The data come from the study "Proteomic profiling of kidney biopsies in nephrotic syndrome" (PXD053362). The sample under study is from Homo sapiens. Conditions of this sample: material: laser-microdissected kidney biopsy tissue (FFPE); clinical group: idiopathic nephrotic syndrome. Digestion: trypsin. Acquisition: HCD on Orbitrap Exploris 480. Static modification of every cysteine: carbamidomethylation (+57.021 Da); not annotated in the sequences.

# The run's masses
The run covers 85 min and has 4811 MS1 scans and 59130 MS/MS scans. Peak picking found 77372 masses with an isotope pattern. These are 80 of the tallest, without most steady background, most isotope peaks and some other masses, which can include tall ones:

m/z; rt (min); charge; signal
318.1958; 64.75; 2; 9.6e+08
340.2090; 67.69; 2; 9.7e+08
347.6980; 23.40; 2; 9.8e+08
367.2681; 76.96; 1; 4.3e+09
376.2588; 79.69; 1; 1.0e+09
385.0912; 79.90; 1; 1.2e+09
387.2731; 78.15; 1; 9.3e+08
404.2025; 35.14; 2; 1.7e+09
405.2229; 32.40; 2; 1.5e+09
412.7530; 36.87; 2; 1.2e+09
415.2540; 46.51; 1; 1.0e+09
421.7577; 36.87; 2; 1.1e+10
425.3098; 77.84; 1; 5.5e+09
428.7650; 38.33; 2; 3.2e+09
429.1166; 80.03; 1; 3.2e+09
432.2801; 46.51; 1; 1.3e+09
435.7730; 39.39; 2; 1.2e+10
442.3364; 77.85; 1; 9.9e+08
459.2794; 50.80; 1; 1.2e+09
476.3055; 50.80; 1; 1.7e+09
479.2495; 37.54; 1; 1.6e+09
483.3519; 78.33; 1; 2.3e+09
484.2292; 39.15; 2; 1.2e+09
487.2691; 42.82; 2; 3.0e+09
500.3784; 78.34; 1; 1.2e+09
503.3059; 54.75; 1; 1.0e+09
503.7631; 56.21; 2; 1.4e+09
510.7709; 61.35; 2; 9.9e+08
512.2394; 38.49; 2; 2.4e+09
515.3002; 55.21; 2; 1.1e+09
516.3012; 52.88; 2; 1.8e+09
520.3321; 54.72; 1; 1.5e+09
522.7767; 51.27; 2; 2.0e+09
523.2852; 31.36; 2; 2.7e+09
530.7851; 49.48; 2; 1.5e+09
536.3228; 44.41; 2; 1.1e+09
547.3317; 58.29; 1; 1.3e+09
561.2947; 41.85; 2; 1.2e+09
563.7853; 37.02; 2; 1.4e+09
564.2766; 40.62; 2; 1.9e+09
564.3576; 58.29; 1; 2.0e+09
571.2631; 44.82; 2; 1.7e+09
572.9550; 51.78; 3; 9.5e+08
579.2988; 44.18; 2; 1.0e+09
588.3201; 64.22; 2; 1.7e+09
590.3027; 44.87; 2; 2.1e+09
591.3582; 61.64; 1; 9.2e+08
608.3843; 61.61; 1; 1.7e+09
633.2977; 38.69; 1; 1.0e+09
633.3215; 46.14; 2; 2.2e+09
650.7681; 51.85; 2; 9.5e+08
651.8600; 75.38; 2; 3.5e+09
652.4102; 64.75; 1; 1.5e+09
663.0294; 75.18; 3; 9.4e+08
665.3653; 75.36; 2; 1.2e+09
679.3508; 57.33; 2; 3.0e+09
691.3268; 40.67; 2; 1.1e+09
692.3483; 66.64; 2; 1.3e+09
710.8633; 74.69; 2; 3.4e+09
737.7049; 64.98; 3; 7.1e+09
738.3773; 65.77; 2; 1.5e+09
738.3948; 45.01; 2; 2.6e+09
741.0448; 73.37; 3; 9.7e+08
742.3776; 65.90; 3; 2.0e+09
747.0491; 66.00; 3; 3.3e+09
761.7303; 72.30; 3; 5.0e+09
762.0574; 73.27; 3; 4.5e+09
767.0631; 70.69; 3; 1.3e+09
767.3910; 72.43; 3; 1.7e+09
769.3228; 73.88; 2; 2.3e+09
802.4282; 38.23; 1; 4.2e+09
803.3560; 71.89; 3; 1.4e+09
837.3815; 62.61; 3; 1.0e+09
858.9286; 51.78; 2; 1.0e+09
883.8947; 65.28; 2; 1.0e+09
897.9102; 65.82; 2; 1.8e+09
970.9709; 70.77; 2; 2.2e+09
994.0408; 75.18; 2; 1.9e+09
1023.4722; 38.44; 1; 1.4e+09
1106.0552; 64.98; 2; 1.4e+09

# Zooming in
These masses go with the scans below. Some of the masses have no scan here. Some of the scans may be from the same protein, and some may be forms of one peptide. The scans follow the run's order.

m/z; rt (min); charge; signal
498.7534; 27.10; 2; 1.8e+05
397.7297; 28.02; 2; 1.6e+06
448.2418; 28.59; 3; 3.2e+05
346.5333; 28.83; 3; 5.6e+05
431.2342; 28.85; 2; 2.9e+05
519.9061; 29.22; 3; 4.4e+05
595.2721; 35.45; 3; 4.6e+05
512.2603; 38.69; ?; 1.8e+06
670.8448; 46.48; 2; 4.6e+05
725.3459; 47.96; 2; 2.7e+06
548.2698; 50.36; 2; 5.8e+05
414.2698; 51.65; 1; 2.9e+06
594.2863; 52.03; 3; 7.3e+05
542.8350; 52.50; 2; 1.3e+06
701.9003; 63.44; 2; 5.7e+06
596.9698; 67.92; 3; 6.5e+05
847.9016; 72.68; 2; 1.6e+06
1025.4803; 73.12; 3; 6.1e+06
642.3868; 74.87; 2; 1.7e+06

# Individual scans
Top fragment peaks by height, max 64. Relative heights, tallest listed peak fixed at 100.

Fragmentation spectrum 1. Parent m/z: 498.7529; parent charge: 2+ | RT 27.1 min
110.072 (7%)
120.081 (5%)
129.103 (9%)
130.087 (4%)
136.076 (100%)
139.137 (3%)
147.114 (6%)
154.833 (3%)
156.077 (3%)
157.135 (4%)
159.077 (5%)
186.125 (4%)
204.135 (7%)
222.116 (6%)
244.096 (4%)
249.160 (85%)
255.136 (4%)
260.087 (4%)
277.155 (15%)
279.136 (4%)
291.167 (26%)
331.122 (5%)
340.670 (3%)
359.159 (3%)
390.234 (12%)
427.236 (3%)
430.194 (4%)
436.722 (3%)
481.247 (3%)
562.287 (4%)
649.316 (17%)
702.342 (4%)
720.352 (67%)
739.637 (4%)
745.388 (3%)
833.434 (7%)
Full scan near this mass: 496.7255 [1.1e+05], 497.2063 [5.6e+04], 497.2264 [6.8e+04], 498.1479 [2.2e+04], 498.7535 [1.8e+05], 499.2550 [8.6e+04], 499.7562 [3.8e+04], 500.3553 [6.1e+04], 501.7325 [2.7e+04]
Annotated peaks: 147.114 y1 +K, 204.135 y2 +G, 291.167 y3 +S, 390.234 y4 +V, 562.287 y6 +GD, 649.316 y7 +S, 720.352 y8 +A, 833.434 y9 +I, 277.155 b2 +YI, 129.103 y1-H2O, 130.087 y1-NH3, 186.125 y2-H2O, 702.342 y8-H2O, 249.160 a2, 159.077 AS internal, 260.087 SGD internal, 359.159 SGDV internal, 136.076 immonium Y
Ranking: {"YIASGDVSGK": "firm"}

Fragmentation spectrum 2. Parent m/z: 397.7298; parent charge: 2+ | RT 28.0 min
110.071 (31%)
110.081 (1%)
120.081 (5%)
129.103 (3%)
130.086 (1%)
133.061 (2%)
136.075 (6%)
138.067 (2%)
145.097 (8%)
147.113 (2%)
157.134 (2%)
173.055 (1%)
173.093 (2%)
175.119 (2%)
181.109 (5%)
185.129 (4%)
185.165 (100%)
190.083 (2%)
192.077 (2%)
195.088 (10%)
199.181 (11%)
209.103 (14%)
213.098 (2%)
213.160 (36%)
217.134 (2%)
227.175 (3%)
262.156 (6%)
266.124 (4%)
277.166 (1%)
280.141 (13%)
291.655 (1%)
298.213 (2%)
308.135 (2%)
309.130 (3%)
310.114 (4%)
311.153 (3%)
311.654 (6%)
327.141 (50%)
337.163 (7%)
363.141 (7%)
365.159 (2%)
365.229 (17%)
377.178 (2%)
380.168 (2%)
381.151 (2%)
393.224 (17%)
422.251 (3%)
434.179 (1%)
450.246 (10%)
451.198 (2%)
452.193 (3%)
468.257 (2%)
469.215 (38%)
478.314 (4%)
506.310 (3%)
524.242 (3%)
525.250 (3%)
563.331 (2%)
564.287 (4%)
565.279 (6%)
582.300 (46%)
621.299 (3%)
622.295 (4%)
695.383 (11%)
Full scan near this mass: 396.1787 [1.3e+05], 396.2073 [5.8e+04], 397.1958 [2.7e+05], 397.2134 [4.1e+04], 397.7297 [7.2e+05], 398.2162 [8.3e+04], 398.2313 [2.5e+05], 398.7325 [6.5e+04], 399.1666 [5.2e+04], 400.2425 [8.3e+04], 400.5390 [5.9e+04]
Annotated peaks: 133.061 y1 +N, 190.083 y2 +G, 327.141 y3 +H, 469.215 y5 +AA, 582.300 y6 +I, 291.655 y6++, 695.383 y7 +L, 213.160 b2 +VL, 173.055 y2-NH3, 309.130 y3-H2O, 310.114 y3-NH3, 380.168 y4-H2O, 381.151 y4-NH3, 452.193 y5-NH3, 565.279 y6-NH3, 185.165 a2, 157.134 IA-CO internal, 181.109 AH-CO internal, 185.129 IA internal, 195.088 HG internal, 199.181 LI-CO internal, 209.103 AH internal, 227.175 LI internal, 266.124 AHG internal, 280.141 AAH internal, 298.213 LIA internal, 337.163 AAHG internal, 393.224 IAAH internal, 110.071 immonium H
Ranking: {"VLIAAHGN": "firm"}

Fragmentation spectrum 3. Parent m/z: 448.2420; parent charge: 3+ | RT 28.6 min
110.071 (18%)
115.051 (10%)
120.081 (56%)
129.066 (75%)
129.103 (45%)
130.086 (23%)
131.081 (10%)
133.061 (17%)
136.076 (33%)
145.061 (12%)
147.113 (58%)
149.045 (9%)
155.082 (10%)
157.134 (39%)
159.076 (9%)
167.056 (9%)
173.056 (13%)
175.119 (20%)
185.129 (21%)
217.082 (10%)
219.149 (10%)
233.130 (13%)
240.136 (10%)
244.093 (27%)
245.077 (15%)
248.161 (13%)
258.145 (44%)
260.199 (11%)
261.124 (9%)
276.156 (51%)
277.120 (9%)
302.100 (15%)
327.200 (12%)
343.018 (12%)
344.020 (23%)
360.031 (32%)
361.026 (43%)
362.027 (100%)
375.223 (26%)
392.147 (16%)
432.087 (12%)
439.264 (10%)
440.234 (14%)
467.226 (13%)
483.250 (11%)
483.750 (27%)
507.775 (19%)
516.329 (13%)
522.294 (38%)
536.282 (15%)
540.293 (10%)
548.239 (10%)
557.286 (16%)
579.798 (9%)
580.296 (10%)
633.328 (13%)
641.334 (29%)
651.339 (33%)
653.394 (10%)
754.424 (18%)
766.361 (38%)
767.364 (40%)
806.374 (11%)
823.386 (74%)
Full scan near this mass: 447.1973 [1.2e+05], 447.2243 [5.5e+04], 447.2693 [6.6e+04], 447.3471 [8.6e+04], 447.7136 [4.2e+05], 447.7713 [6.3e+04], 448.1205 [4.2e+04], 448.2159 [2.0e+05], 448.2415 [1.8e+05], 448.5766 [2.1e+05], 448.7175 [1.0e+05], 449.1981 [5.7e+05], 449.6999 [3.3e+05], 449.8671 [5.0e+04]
Annotated peaks: 147.113 y1 +K, 540.293 y4 +HQQ, 641.334 y5 +T, 754.424 y6 +L, 507.775 y8++ +PY, 536.282 y9++ +G, 579.798 y10++ +S, 185.129 b2 +LA, 129.103 y1-H2O, 130.086 y1-NH3, 258.145 y2-NH3, 157.134 a2, 110.071 immonium H, 136.076 immonium Y, 580.296 y10++ isotope
Ranking: {"LASGPYLTHQQK": "firm"}

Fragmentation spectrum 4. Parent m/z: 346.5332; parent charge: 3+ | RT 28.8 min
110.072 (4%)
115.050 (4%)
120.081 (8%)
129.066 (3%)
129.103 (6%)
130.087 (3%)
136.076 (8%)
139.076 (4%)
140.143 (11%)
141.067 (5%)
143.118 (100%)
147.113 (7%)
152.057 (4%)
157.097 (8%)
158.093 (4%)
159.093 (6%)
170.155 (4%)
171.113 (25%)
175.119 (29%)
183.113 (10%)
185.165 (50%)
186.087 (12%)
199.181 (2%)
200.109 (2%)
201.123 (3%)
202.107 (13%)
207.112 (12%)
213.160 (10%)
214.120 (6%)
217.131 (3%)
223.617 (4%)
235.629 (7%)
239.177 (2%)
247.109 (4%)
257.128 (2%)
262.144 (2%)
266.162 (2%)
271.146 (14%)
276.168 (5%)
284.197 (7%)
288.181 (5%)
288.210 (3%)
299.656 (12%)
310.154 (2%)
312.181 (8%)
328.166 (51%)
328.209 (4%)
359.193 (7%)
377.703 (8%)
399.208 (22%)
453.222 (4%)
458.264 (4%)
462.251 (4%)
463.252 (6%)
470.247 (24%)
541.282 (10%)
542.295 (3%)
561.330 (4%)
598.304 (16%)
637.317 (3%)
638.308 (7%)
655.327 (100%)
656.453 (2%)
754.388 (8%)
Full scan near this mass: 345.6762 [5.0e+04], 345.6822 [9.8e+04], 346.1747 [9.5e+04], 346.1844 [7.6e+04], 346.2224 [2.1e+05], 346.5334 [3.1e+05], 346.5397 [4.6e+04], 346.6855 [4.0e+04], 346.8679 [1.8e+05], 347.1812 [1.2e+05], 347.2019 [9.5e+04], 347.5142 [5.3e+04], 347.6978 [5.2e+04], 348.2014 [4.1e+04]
Annotated peaks: 175.119 y1 +R, 312.181 y2 +H, 399.208 y3 +S, 200.109 y3++, 470.247 y4 +A, 235.629 y4++, 541.282 y5 +A, 271.146 y5++, 598.304 y6 +G, 299.656 y6++, 655.327 y7 +G, 328.166 y7++, 754.388 y8 +V, 377.703 y8++, 171.113 b2 +GL, 284.197 b3 +L, 158.093 y1-NH3, 453.222 y4-NH3, 262.144 y5-H2O++, 637.317 y7-H2O, 638.308 y7-NH3, 143.118 a2, 115.050 GG internal, 129.066 GA internal, 129.103 VG-CO internal, 157.097 VG internal, 185.165 LV-CO internal, 186.087 GGA internal, 213.160 LV internal, 214.120 VGG internal, 110.072 immonium H
Ranking: {"GLLVGGAASHR": "firm"}

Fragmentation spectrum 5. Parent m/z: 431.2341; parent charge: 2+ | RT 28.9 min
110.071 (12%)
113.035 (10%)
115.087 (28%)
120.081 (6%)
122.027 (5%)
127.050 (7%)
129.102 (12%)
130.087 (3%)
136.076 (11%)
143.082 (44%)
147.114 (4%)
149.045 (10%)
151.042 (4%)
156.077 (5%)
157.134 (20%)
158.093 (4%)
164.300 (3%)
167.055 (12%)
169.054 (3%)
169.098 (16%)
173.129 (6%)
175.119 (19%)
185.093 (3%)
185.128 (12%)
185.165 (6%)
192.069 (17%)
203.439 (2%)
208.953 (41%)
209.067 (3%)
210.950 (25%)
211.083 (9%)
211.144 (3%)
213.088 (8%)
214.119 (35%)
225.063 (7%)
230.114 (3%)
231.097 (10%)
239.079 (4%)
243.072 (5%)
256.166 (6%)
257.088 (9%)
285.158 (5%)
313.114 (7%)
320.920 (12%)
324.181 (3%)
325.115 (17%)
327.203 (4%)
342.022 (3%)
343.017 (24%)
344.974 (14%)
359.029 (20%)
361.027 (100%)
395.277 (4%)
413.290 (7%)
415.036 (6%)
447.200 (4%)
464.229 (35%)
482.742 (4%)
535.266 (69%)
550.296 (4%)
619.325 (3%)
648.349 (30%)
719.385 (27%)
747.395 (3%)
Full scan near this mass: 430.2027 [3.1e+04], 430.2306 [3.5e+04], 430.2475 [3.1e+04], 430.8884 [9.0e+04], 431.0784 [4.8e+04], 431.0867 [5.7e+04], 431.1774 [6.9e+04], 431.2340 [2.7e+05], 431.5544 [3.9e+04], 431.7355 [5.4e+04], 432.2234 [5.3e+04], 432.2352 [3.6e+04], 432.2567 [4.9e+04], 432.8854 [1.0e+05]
Annotated peaks: 175.119 y1 +R, 464.229 y4 +GTM, 535.266 y5 +A, 648.349 y6 +L, 719.385 y7 +A, 143.082 b2 +AA, 214.119 b3 +A, 327.203 b4 +L, 158.093 y1-NH3, 447.200 y4-NH3, 115.087 a2, 230.114 AGT internal, 256.166 AAL internal
Ranking: {"AAALAGTMR": "firm"}

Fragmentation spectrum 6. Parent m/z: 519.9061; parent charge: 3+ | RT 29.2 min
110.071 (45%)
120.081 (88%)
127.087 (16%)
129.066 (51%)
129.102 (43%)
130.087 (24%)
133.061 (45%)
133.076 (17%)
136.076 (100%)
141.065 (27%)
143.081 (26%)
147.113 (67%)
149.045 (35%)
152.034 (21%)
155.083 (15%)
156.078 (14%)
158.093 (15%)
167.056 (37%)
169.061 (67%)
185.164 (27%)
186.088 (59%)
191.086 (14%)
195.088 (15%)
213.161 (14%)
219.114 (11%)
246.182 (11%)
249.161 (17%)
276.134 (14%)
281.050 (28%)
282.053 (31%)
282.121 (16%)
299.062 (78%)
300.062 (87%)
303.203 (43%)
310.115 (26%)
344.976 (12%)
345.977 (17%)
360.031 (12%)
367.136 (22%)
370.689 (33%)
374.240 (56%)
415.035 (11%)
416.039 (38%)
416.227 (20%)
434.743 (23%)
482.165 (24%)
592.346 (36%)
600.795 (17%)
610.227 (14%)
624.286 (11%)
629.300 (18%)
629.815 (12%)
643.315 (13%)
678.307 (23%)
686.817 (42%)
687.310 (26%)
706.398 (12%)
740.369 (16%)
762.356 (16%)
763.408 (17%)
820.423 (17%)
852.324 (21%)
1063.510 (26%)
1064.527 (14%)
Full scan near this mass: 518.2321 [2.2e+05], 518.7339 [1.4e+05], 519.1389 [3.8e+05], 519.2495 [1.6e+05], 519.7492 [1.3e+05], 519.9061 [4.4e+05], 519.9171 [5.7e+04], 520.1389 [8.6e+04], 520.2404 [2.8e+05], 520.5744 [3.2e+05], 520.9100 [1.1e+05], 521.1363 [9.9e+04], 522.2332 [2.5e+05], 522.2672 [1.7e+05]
Annotated peaks: 147.113 y1 +K, 246.182 y2 +V, 303.203 y3 +G, 374.240 y4 +A, 592.346 y6 +AF, 763.408 y8 +GN, 1063.510 y11 +GDQ, 600.795 y12++ +H, 629.300 y13++ +G, 686.817 y14++ +D, 186.088 b2 +GQ, 852.324 b9, 129.102 y1-H2O, 130.087 y1-NH3, 678.307 y14-NH3++, 169.061 b2-NH3, 158.093 a2, 276.134 FAG internal, 310.115 DGH internal, 367.136 DGHG internal, 110.071 immonium H, 120.081 immonium F
Ranking: {"GQDGHGDQGNAFAGVK": "firm"}

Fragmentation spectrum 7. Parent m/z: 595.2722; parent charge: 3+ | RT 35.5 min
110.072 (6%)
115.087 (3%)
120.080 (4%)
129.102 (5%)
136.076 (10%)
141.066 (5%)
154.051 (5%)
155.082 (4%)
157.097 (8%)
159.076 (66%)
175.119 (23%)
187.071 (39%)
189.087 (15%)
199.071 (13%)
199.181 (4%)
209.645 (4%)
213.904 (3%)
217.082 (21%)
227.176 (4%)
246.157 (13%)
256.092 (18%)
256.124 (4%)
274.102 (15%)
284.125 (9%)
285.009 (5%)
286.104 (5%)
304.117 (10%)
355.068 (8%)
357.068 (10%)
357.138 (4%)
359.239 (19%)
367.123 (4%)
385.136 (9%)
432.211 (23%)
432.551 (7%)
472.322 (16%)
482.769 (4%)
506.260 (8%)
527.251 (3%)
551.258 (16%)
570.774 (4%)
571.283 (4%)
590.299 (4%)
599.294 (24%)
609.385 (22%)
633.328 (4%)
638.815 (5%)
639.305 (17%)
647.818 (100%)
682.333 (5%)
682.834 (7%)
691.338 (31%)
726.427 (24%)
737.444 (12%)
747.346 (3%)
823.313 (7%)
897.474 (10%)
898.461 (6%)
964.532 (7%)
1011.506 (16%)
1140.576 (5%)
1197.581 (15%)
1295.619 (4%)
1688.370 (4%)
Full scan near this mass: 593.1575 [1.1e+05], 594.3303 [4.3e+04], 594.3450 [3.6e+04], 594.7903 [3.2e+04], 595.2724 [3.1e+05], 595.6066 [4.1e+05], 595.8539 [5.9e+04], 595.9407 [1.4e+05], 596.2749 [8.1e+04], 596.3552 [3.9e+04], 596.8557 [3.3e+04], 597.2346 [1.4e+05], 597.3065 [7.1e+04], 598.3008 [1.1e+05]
Annotated peaks: 175.119 y1 +R, 246.157 y2 +A, 359.239 y3 +L, 472.322 y4 +L, 609.385 y5 +H, 737.444 y6 +Q, 897.474 y7 +C, 1011.506 y8 +N, 506.260 y8++, 1140.576 y9 +E, 570.774 y9++, 1197.581 y10 +G, 599.294 y10++, 647.818 y11++ +P, 691.338 y12++ +S, 187.071 b2 +DA, 274.102 b3 +S, 638.815 y11-H2O++, 639.305 y11-NH3++, 682.333 y12-H2O++, 747.346 y13-NH3++, 256.092 b3-H2O, 385.136 b4-H2O, 159.076 a2, 155.082 PG internal, 189.087 SE-CO internal, 199.071 SE-H2O internal, 199.181 LL-CO internal, 217.082 SE internal, 227.176 LL internal, 284.125 PGE internal, 110.072 immonium H, 682.834 y12-H2O++ isotope
Ranking: {"DASESPGENCQHLLAR": "firm"}

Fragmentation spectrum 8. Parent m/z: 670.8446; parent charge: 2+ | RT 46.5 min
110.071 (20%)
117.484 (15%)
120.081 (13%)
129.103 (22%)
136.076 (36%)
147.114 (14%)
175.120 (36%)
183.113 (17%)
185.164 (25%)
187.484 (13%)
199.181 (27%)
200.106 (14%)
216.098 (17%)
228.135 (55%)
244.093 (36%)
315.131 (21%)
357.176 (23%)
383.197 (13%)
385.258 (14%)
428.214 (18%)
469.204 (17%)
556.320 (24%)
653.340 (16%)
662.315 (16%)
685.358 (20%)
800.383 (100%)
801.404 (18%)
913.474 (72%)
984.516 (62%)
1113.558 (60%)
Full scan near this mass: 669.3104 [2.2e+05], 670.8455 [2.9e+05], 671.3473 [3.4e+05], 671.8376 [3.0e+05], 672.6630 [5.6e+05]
Annotated peaks: 175.120 y1 +R, 385.258 y3 +PL, 556.320 y5 +GN, 685.358 y6 +E, 800.383 y7 +D, 913.474 y8 +I, 984.516 y9 +A, 1113.558 y10 +E, 228.135 b2 +IN, 357.176 b3 +E, 428.214 b4 +A, 216.098 NE-CO internal, 244.093 NE internal, 315.131 NEA internal
Ranking: {"INEAIDEGNPLR": "firm"}

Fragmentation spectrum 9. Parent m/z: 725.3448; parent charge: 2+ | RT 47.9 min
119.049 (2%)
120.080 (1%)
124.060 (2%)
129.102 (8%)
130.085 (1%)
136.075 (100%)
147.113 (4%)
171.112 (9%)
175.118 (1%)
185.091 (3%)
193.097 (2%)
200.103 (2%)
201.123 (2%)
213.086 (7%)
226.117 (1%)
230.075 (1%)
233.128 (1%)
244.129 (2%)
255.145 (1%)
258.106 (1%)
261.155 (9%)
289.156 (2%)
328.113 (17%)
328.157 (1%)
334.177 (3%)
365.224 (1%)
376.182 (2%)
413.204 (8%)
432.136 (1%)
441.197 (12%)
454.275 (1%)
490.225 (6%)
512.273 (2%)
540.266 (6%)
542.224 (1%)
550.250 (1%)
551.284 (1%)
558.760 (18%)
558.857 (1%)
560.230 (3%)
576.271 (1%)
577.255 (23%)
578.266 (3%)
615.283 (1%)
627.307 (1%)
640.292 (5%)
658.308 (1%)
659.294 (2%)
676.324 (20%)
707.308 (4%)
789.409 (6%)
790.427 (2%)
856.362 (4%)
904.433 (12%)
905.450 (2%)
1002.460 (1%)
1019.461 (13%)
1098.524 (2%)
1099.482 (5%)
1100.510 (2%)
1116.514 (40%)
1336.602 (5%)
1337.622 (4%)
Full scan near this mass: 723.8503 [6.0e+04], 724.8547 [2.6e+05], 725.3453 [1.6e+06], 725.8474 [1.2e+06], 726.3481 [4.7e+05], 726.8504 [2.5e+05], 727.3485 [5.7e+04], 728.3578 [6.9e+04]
Annotated peaks: 147.113 y1 +K, 261.155 y2 +N, 376.182 y3 +D, 490.225 y4 +N, 577.255 y5 +S, 676.324 y6 +V, 789.409 y7 +I, 904.433 y8 +D, 1019.461 y9 +D, 1116.514 y10 +P, 558.760 y10++, 640.292 y11++ +Y, 1336.602 y12 +G, 171.112 b2 +IG, 334.177 b3 +Y, 129.102 y1-H2O, 130.085 y1-NH3, 244.129 y2-NH3, 560.230 y5-NH3, 658.308 y6-H2O, 659.294 y6-NH3, 1099.482 y10-NH3, 550.250 y10-NH3++, 185.091 PD-CO internal, 213.086 PD internal, 230.075 ND internal, 328.113 PDD internal, 441.197 PDDI internal, 540.266 PDDIV internal, 136.075 immonium Y
Ranking: {"IGYPDDIVSNDNK": "firm"}

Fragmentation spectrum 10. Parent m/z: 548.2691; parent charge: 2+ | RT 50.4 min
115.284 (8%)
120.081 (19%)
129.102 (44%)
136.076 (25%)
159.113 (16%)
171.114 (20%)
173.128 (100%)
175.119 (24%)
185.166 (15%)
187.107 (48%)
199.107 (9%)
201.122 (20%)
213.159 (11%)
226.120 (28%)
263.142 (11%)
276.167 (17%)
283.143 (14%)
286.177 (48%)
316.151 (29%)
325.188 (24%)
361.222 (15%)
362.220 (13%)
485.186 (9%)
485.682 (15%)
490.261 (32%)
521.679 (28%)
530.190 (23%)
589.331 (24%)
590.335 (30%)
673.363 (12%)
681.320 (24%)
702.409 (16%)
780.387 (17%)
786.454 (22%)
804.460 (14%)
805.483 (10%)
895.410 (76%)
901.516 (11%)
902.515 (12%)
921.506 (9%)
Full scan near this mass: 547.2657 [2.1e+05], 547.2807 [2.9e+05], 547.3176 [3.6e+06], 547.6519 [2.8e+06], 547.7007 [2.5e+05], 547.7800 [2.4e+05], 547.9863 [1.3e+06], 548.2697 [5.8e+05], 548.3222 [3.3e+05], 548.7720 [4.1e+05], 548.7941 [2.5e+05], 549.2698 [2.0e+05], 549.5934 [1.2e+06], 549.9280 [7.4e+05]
Annotated peaks: 175.119 y1 +R, 276.167 y2 +T, 681.320 y5 +FEE, 780.387 y6 +V, 895.410 y7 +D, 201.122 b2 +SI, 316.151 b3 +D, 173.128 a2, 120.081 immonium F
Ranking: {"SIDVFEETR": "firm"}

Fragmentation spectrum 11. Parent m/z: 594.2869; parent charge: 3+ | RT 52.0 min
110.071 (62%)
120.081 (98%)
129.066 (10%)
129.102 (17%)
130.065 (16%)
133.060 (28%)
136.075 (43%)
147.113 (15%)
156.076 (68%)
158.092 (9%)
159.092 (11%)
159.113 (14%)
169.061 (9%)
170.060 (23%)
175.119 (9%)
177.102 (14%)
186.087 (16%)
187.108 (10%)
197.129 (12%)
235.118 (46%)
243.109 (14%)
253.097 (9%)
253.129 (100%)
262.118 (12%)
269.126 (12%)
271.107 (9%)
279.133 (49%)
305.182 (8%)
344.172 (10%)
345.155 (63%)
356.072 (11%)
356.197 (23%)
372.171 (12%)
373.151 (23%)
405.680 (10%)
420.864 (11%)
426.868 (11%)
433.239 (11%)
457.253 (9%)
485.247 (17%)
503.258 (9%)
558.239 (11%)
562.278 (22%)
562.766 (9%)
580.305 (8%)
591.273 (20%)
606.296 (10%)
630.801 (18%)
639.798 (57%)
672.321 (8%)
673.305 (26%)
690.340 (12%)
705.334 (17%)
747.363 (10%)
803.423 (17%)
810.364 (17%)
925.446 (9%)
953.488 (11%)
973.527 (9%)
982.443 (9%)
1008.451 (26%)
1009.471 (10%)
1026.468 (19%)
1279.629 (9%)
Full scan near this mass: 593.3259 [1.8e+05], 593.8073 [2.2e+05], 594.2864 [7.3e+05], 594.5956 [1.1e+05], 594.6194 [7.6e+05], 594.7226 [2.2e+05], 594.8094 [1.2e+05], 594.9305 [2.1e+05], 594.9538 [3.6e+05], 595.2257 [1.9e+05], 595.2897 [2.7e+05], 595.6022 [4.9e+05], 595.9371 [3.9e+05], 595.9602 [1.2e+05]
Annotated peaks: 156.076 y1 +H, 253.129 y2 +P, 673.305 y6, 810.364 y7 +H, 405.680 y7++, 562.766 y11++, 591.273 y12++ +G, 639.798 y13++ +P, 186.087 b2 +QG, 243.109 b3 +G, 503.258 b5 +FL, 235.118 y2-H2O, 630.801 y13-H2O++, 169.061 b2-NH3, 372.171 b4-H2O, 373.151 b4-NH3, 485.247 b5-H2O, 953.488 b11-H2O, 705.334 b15-H2O++, 158.092 a2, 262.118 GGF internal, 269.126 PGGG internal, 110.071 immonium H, 120.081 immonium F
Ranking: {"QGGFLPGGGSLHSTMTPH": "firm"}

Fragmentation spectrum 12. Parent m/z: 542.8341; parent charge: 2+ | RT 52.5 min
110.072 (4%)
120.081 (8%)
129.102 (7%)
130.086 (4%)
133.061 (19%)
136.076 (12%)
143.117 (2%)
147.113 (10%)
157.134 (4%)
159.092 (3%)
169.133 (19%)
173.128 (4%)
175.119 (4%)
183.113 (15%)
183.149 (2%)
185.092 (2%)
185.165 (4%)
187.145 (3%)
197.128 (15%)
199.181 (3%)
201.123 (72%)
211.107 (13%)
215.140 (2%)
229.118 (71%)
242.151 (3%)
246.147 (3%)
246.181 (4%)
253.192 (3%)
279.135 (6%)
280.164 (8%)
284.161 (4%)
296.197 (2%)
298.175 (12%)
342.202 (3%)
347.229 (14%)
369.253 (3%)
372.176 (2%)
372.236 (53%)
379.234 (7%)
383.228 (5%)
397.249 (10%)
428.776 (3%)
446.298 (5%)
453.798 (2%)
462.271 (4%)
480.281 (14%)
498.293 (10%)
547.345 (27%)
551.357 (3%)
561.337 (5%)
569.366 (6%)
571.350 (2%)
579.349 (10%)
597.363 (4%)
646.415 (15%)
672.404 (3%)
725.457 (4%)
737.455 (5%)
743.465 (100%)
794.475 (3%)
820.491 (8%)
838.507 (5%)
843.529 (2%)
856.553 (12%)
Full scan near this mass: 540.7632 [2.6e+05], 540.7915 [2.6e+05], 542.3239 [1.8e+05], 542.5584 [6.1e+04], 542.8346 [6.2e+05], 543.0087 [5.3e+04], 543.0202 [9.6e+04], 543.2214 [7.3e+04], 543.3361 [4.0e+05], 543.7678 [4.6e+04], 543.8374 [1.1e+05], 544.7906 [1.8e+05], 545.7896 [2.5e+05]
Annotated peaks: 147.113 y1 +K, 246.181 y2 +V, 347.229 y3 +T, 446.298 y4 +V, 547.345 y5 +T, 646.415 y6 +V, 743.465 y7 +P, 372.236 y7++, 856.553 y8 +I, 428.776 y8++, 229.118 b2 +EV, 342.202 b3 +I, 129.102 y1-H2O, 130.086 y1-NH3, 725.457 y7-H2O, 211.107 b2-H2O, 201.123 a2, 169.133 PV-CO internal, 197.128 PV internal, 280.164 PVT-H2O internal, 298.175 PVT internal, 498.293 PVTVT internal, 597.363 PVTVTV internal
Ranking: {"EVIPVTVTVK": "firm"}

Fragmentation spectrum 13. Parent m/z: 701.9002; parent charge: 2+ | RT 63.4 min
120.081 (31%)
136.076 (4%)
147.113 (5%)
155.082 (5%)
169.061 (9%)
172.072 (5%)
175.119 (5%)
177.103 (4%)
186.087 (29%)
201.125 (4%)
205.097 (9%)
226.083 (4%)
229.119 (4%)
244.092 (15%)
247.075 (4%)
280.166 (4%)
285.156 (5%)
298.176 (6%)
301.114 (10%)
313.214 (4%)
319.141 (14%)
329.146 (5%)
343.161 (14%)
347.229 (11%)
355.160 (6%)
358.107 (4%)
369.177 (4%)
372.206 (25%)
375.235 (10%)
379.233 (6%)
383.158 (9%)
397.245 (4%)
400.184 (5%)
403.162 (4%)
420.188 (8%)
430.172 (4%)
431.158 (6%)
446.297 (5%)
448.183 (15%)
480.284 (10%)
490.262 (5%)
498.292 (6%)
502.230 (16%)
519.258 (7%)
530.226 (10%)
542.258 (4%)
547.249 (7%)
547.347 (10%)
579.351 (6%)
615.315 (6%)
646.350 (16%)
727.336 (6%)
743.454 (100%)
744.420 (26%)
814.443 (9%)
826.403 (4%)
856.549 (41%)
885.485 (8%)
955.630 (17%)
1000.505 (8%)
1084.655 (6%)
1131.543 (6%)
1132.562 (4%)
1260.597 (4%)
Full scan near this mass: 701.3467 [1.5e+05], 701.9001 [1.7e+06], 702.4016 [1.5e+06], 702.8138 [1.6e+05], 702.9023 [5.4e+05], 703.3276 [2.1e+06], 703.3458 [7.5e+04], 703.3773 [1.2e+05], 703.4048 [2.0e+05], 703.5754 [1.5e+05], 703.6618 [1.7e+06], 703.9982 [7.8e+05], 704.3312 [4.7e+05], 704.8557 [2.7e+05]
Against scan 12, this peptide measures about 318.13 Da heavier. Recurring here: scan 12's y1, y3, y4, y5, y7 and y8. Moved by the same mass: scan 12's b2 to 547.249 (b5 here).
Annotated peaks: 147.113 y1 +K, 347.229 y3 +TV, 446.297 y4 +V, 547.347 y5 +T, 743.454 y7 +PV, 856.549 y8 +I, 955.630 y9 +V, 1084.655 y10 +E, 205.097 b2 +FG, 319.141 b3 +N, 448.183 b4 +E, 547.249 b5 +V, 430.172 b4-H2O, 431.158 b4-NH3, 530.226 b5-NH3, 177.103 a2, 420.188 a4, 519.258 a5, 172.072 GN internal, 201.125 VT internal, 226.083 NE-H2O internal, 229.119 EV internal, 244.092 NE internal, 280.166 PVT-H2O internal, 298.176 PVT internal, 301.114 GNE internal, 343.161 NEV internal, 397.245 PVTV internal, 400.184 GNEV internal, 498.292 PVTVT internal, 120.081 immonium F
Ranking: {"FGNEVIPVTVTVK": "firm"}

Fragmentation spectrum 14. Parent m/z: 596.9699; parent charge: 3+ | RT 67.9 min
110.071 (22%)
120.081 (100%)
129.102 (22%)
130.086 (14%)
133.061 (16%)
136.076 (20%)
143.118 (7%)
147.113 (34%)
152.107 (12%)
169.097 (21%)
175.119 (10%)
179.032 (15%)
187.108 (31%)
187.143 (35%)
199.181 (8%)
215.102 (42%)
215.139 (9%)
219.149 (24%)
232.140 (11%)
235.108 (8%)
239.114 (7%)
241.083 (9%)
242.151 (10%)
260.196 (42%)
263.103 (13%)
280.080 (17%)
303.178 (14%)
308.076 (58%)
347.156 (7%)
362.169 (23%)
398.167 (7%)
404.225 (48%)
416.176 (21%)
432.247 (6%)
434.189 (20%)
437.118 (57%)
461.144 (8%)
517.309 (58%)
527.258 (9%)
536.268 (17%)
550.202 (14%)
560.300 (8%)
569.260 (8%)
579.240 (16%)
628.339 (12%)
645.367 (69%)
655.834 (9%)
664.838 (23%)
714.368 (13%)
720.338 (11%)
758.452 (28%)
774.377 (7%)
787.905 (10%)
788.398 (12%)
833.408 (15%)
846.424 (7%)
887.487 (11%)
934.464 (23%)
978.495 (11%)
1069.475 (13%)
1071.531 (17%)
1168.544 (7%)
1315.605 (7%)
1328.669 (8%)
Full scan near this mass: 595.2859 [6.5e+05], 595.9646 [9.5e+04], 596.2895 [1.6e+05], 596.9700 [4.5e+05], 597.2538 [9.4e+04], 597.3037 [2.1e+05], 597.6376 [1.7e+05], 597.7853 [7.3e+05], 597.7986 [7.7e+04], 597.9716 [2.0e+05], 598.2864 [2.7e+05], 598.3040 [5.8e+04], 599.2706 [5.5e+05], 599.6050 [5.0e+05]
Annotated peaks: 147.113 y1 +K, 260.196 y2 +I, 432.247 y4 +GD, 560.300 y6 +GA, 720.338 y7 +C, 833.408 y8 +L, 934.464 y9 +T, 1071.531 y10 +H, 536.268 y10++, 1328.669 y13 +SGL, 664.838 y13++, 714.368 y14++ +V, 787.905 y15++ +F, 215.102 b2 +VD, 362.169 b3 +F, 129.102 y1-H2O, 130.086 y1-NH3, 527.258 y10-H2O++, 655.834 y13-H2O++, 187.108 a2, 110.071 immonium H, 120.081 immonium F
Ranking: {"VDFVSGLHTLCGAGDIK": "firm"}

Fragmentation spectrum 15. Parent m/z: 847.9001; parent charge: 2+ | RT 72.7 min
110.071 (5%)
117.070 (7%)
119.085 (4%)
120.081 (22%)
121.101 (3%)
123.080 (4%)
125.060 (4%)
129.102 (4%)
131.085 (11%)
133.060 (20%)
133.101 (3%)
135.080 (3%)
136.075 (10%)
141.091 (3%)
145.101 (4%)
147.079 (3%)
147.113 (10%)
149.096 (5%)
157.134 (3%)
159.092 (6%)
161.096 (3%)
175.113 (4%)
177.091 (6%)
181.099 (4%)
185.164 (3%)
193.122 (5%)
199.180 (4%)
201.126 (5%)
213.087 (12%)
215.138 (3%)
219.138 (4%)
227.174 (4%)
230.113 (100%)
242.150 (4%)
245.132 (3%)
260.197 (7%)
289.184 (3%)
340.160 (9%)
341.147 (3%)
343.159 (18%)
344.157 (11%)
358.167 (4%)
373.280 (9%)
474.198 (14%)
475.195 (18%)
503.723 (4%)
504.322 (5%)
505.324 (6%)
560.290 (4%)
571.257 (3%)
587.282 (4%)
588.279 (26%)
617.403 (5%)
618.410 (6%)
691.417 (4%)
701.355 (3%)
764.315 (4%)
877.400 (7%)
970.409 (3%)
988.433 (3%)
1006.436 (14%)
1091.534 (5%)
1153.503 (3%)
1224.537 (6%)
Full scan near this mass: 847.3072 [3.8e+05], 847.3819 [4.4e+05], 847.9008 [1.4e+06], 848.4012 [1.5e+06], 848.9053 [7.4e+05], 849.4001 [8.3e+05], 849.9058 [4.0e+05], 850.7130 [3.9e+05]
Annotated peaks: 133.060 y1 +N, 230.113 y2 +P, 358.167 y3 +Q, 201.126 b2 +VT, 764.315 b7, 877.400 b8 +L, 1006.436 b9 +E, 1153.503 b10 +F, 1224.537 b11 +A, 213.087 y2-NH3, 340.160 y3-H2O, 341.147 y3-NH3, 988.433 b9-H2O, 120.081 immonium F
Ranking: {"VTTM[Oxidation]DAELEFAIQPN": "firm"}

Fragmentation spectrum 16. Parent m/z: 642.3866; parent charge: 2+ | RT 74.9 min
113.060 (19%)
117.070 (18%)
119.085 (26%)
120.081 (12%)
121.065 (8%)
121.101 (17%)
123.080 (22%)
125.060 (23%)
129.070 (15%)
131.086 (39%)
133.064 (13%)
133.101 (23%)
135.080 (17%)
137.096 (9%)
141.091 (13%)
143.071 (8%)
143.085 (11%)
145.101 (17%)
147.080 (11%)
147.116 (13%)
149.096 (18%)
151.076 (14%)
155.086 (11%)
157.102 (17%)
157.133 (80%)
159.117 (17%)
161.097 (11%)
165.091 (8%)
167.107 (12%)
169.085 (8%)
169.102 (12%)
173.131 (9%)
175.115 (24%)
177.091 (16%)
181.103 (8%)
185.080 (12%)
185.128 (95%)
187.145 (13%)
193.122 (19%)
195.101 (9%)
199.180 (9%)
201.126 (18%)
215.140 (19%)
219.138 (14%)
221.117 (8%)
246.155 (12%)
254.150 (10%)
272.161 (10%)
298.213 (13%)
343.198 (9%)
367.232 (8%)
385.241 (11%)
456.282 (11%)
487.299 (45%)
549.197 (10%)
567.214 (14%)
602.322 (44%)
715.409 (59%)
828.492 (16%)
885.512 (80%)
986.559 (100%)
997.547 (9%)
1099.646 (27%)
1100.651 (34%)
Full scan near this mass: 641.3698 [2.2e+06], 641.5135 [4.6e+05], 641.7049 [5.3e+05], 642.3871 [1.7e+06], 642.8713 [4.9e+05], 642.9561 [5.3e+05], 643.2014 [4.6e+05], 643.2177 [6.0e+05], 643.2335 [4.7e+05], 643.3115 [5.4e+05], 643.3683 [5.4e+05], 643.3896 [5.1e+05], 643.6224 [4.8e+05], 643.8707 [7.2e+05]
Annotated peaks: 246.155 y2 +AR, 487.299 y4 +LQ, 602.322 y5 +D, 715.409 y6 +L, 828.492 y7 +L, 885.512 y8 +G, 986.559 y9 +T, 1099.646 y10 +L, 185.128 b2 +AL, 298.213 b3 +L, 456.282 b5 +TG, 157.133 a2, 187.145 LT-CO internal, 215.140 LT internal, 254.150 LTG-H2O internal, 272.161 LTG internal, 385.241 LLTG internal, 1100.651 y10 isotope
Ranking: {"ALLTGLLDLQAR": "firm"}

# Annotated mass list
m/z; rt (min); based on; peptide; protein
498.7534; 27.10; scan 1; YIASGDVSGK; WDR1
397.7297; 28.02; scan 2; VLIAAHGN; PGAM1 (or a close relative)
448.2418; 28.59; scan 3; LASGPYLTHQQK; NDUFB9
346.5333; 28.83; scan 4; GLLVGGAASHR; QPRT
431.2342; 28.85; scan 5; AAALAGTMR; ACADVL
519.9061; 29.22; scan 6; GQDGHGDQGNAFAGVK; KPRP (or a close relative), a contaminant
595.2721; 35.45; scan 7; DASESPGENCQHLLAR; TTC38
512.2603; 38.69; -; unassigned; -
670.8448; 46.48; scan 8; INEAIDEGNPLR; IQGAP2
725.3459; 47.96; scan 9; IGYPDDIVSNDNK; MME
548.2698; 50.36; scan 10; SIDVFEETR; HGD
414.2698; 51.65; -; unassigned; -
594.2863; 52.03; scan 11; QGGFLPGGGSLHSTMTPH; HGD
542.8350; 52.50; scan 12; EVIPVTVTVK; ACAT1
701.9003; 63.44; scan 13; FGNEVIPVTVTVK; ACAT1
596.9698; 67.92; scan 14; VDFVSGLHTLCGAGDIK; HGD
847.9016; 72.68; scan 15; VTTM[Oxidation]DAELEFAIQPN; EZR (or a close relative)
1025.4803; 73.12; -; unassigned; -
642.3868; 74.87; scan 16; ALLTGLLDLQAR; ABAT

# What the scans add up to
- Scans 10, 11 and 14: 3 peptides of Homogentisate 1,2-dioxygenase (HGD, Q93099). These scans cover residues 110-126, 189-197 and 354-371 of its 445 residues.
- Scans 12 and 13: 2 peptides of Acetyl-CoA acetyltransferase, mitochondrial (ACAT1, P24752). These scans cover residues 231-243 of its 427 residues.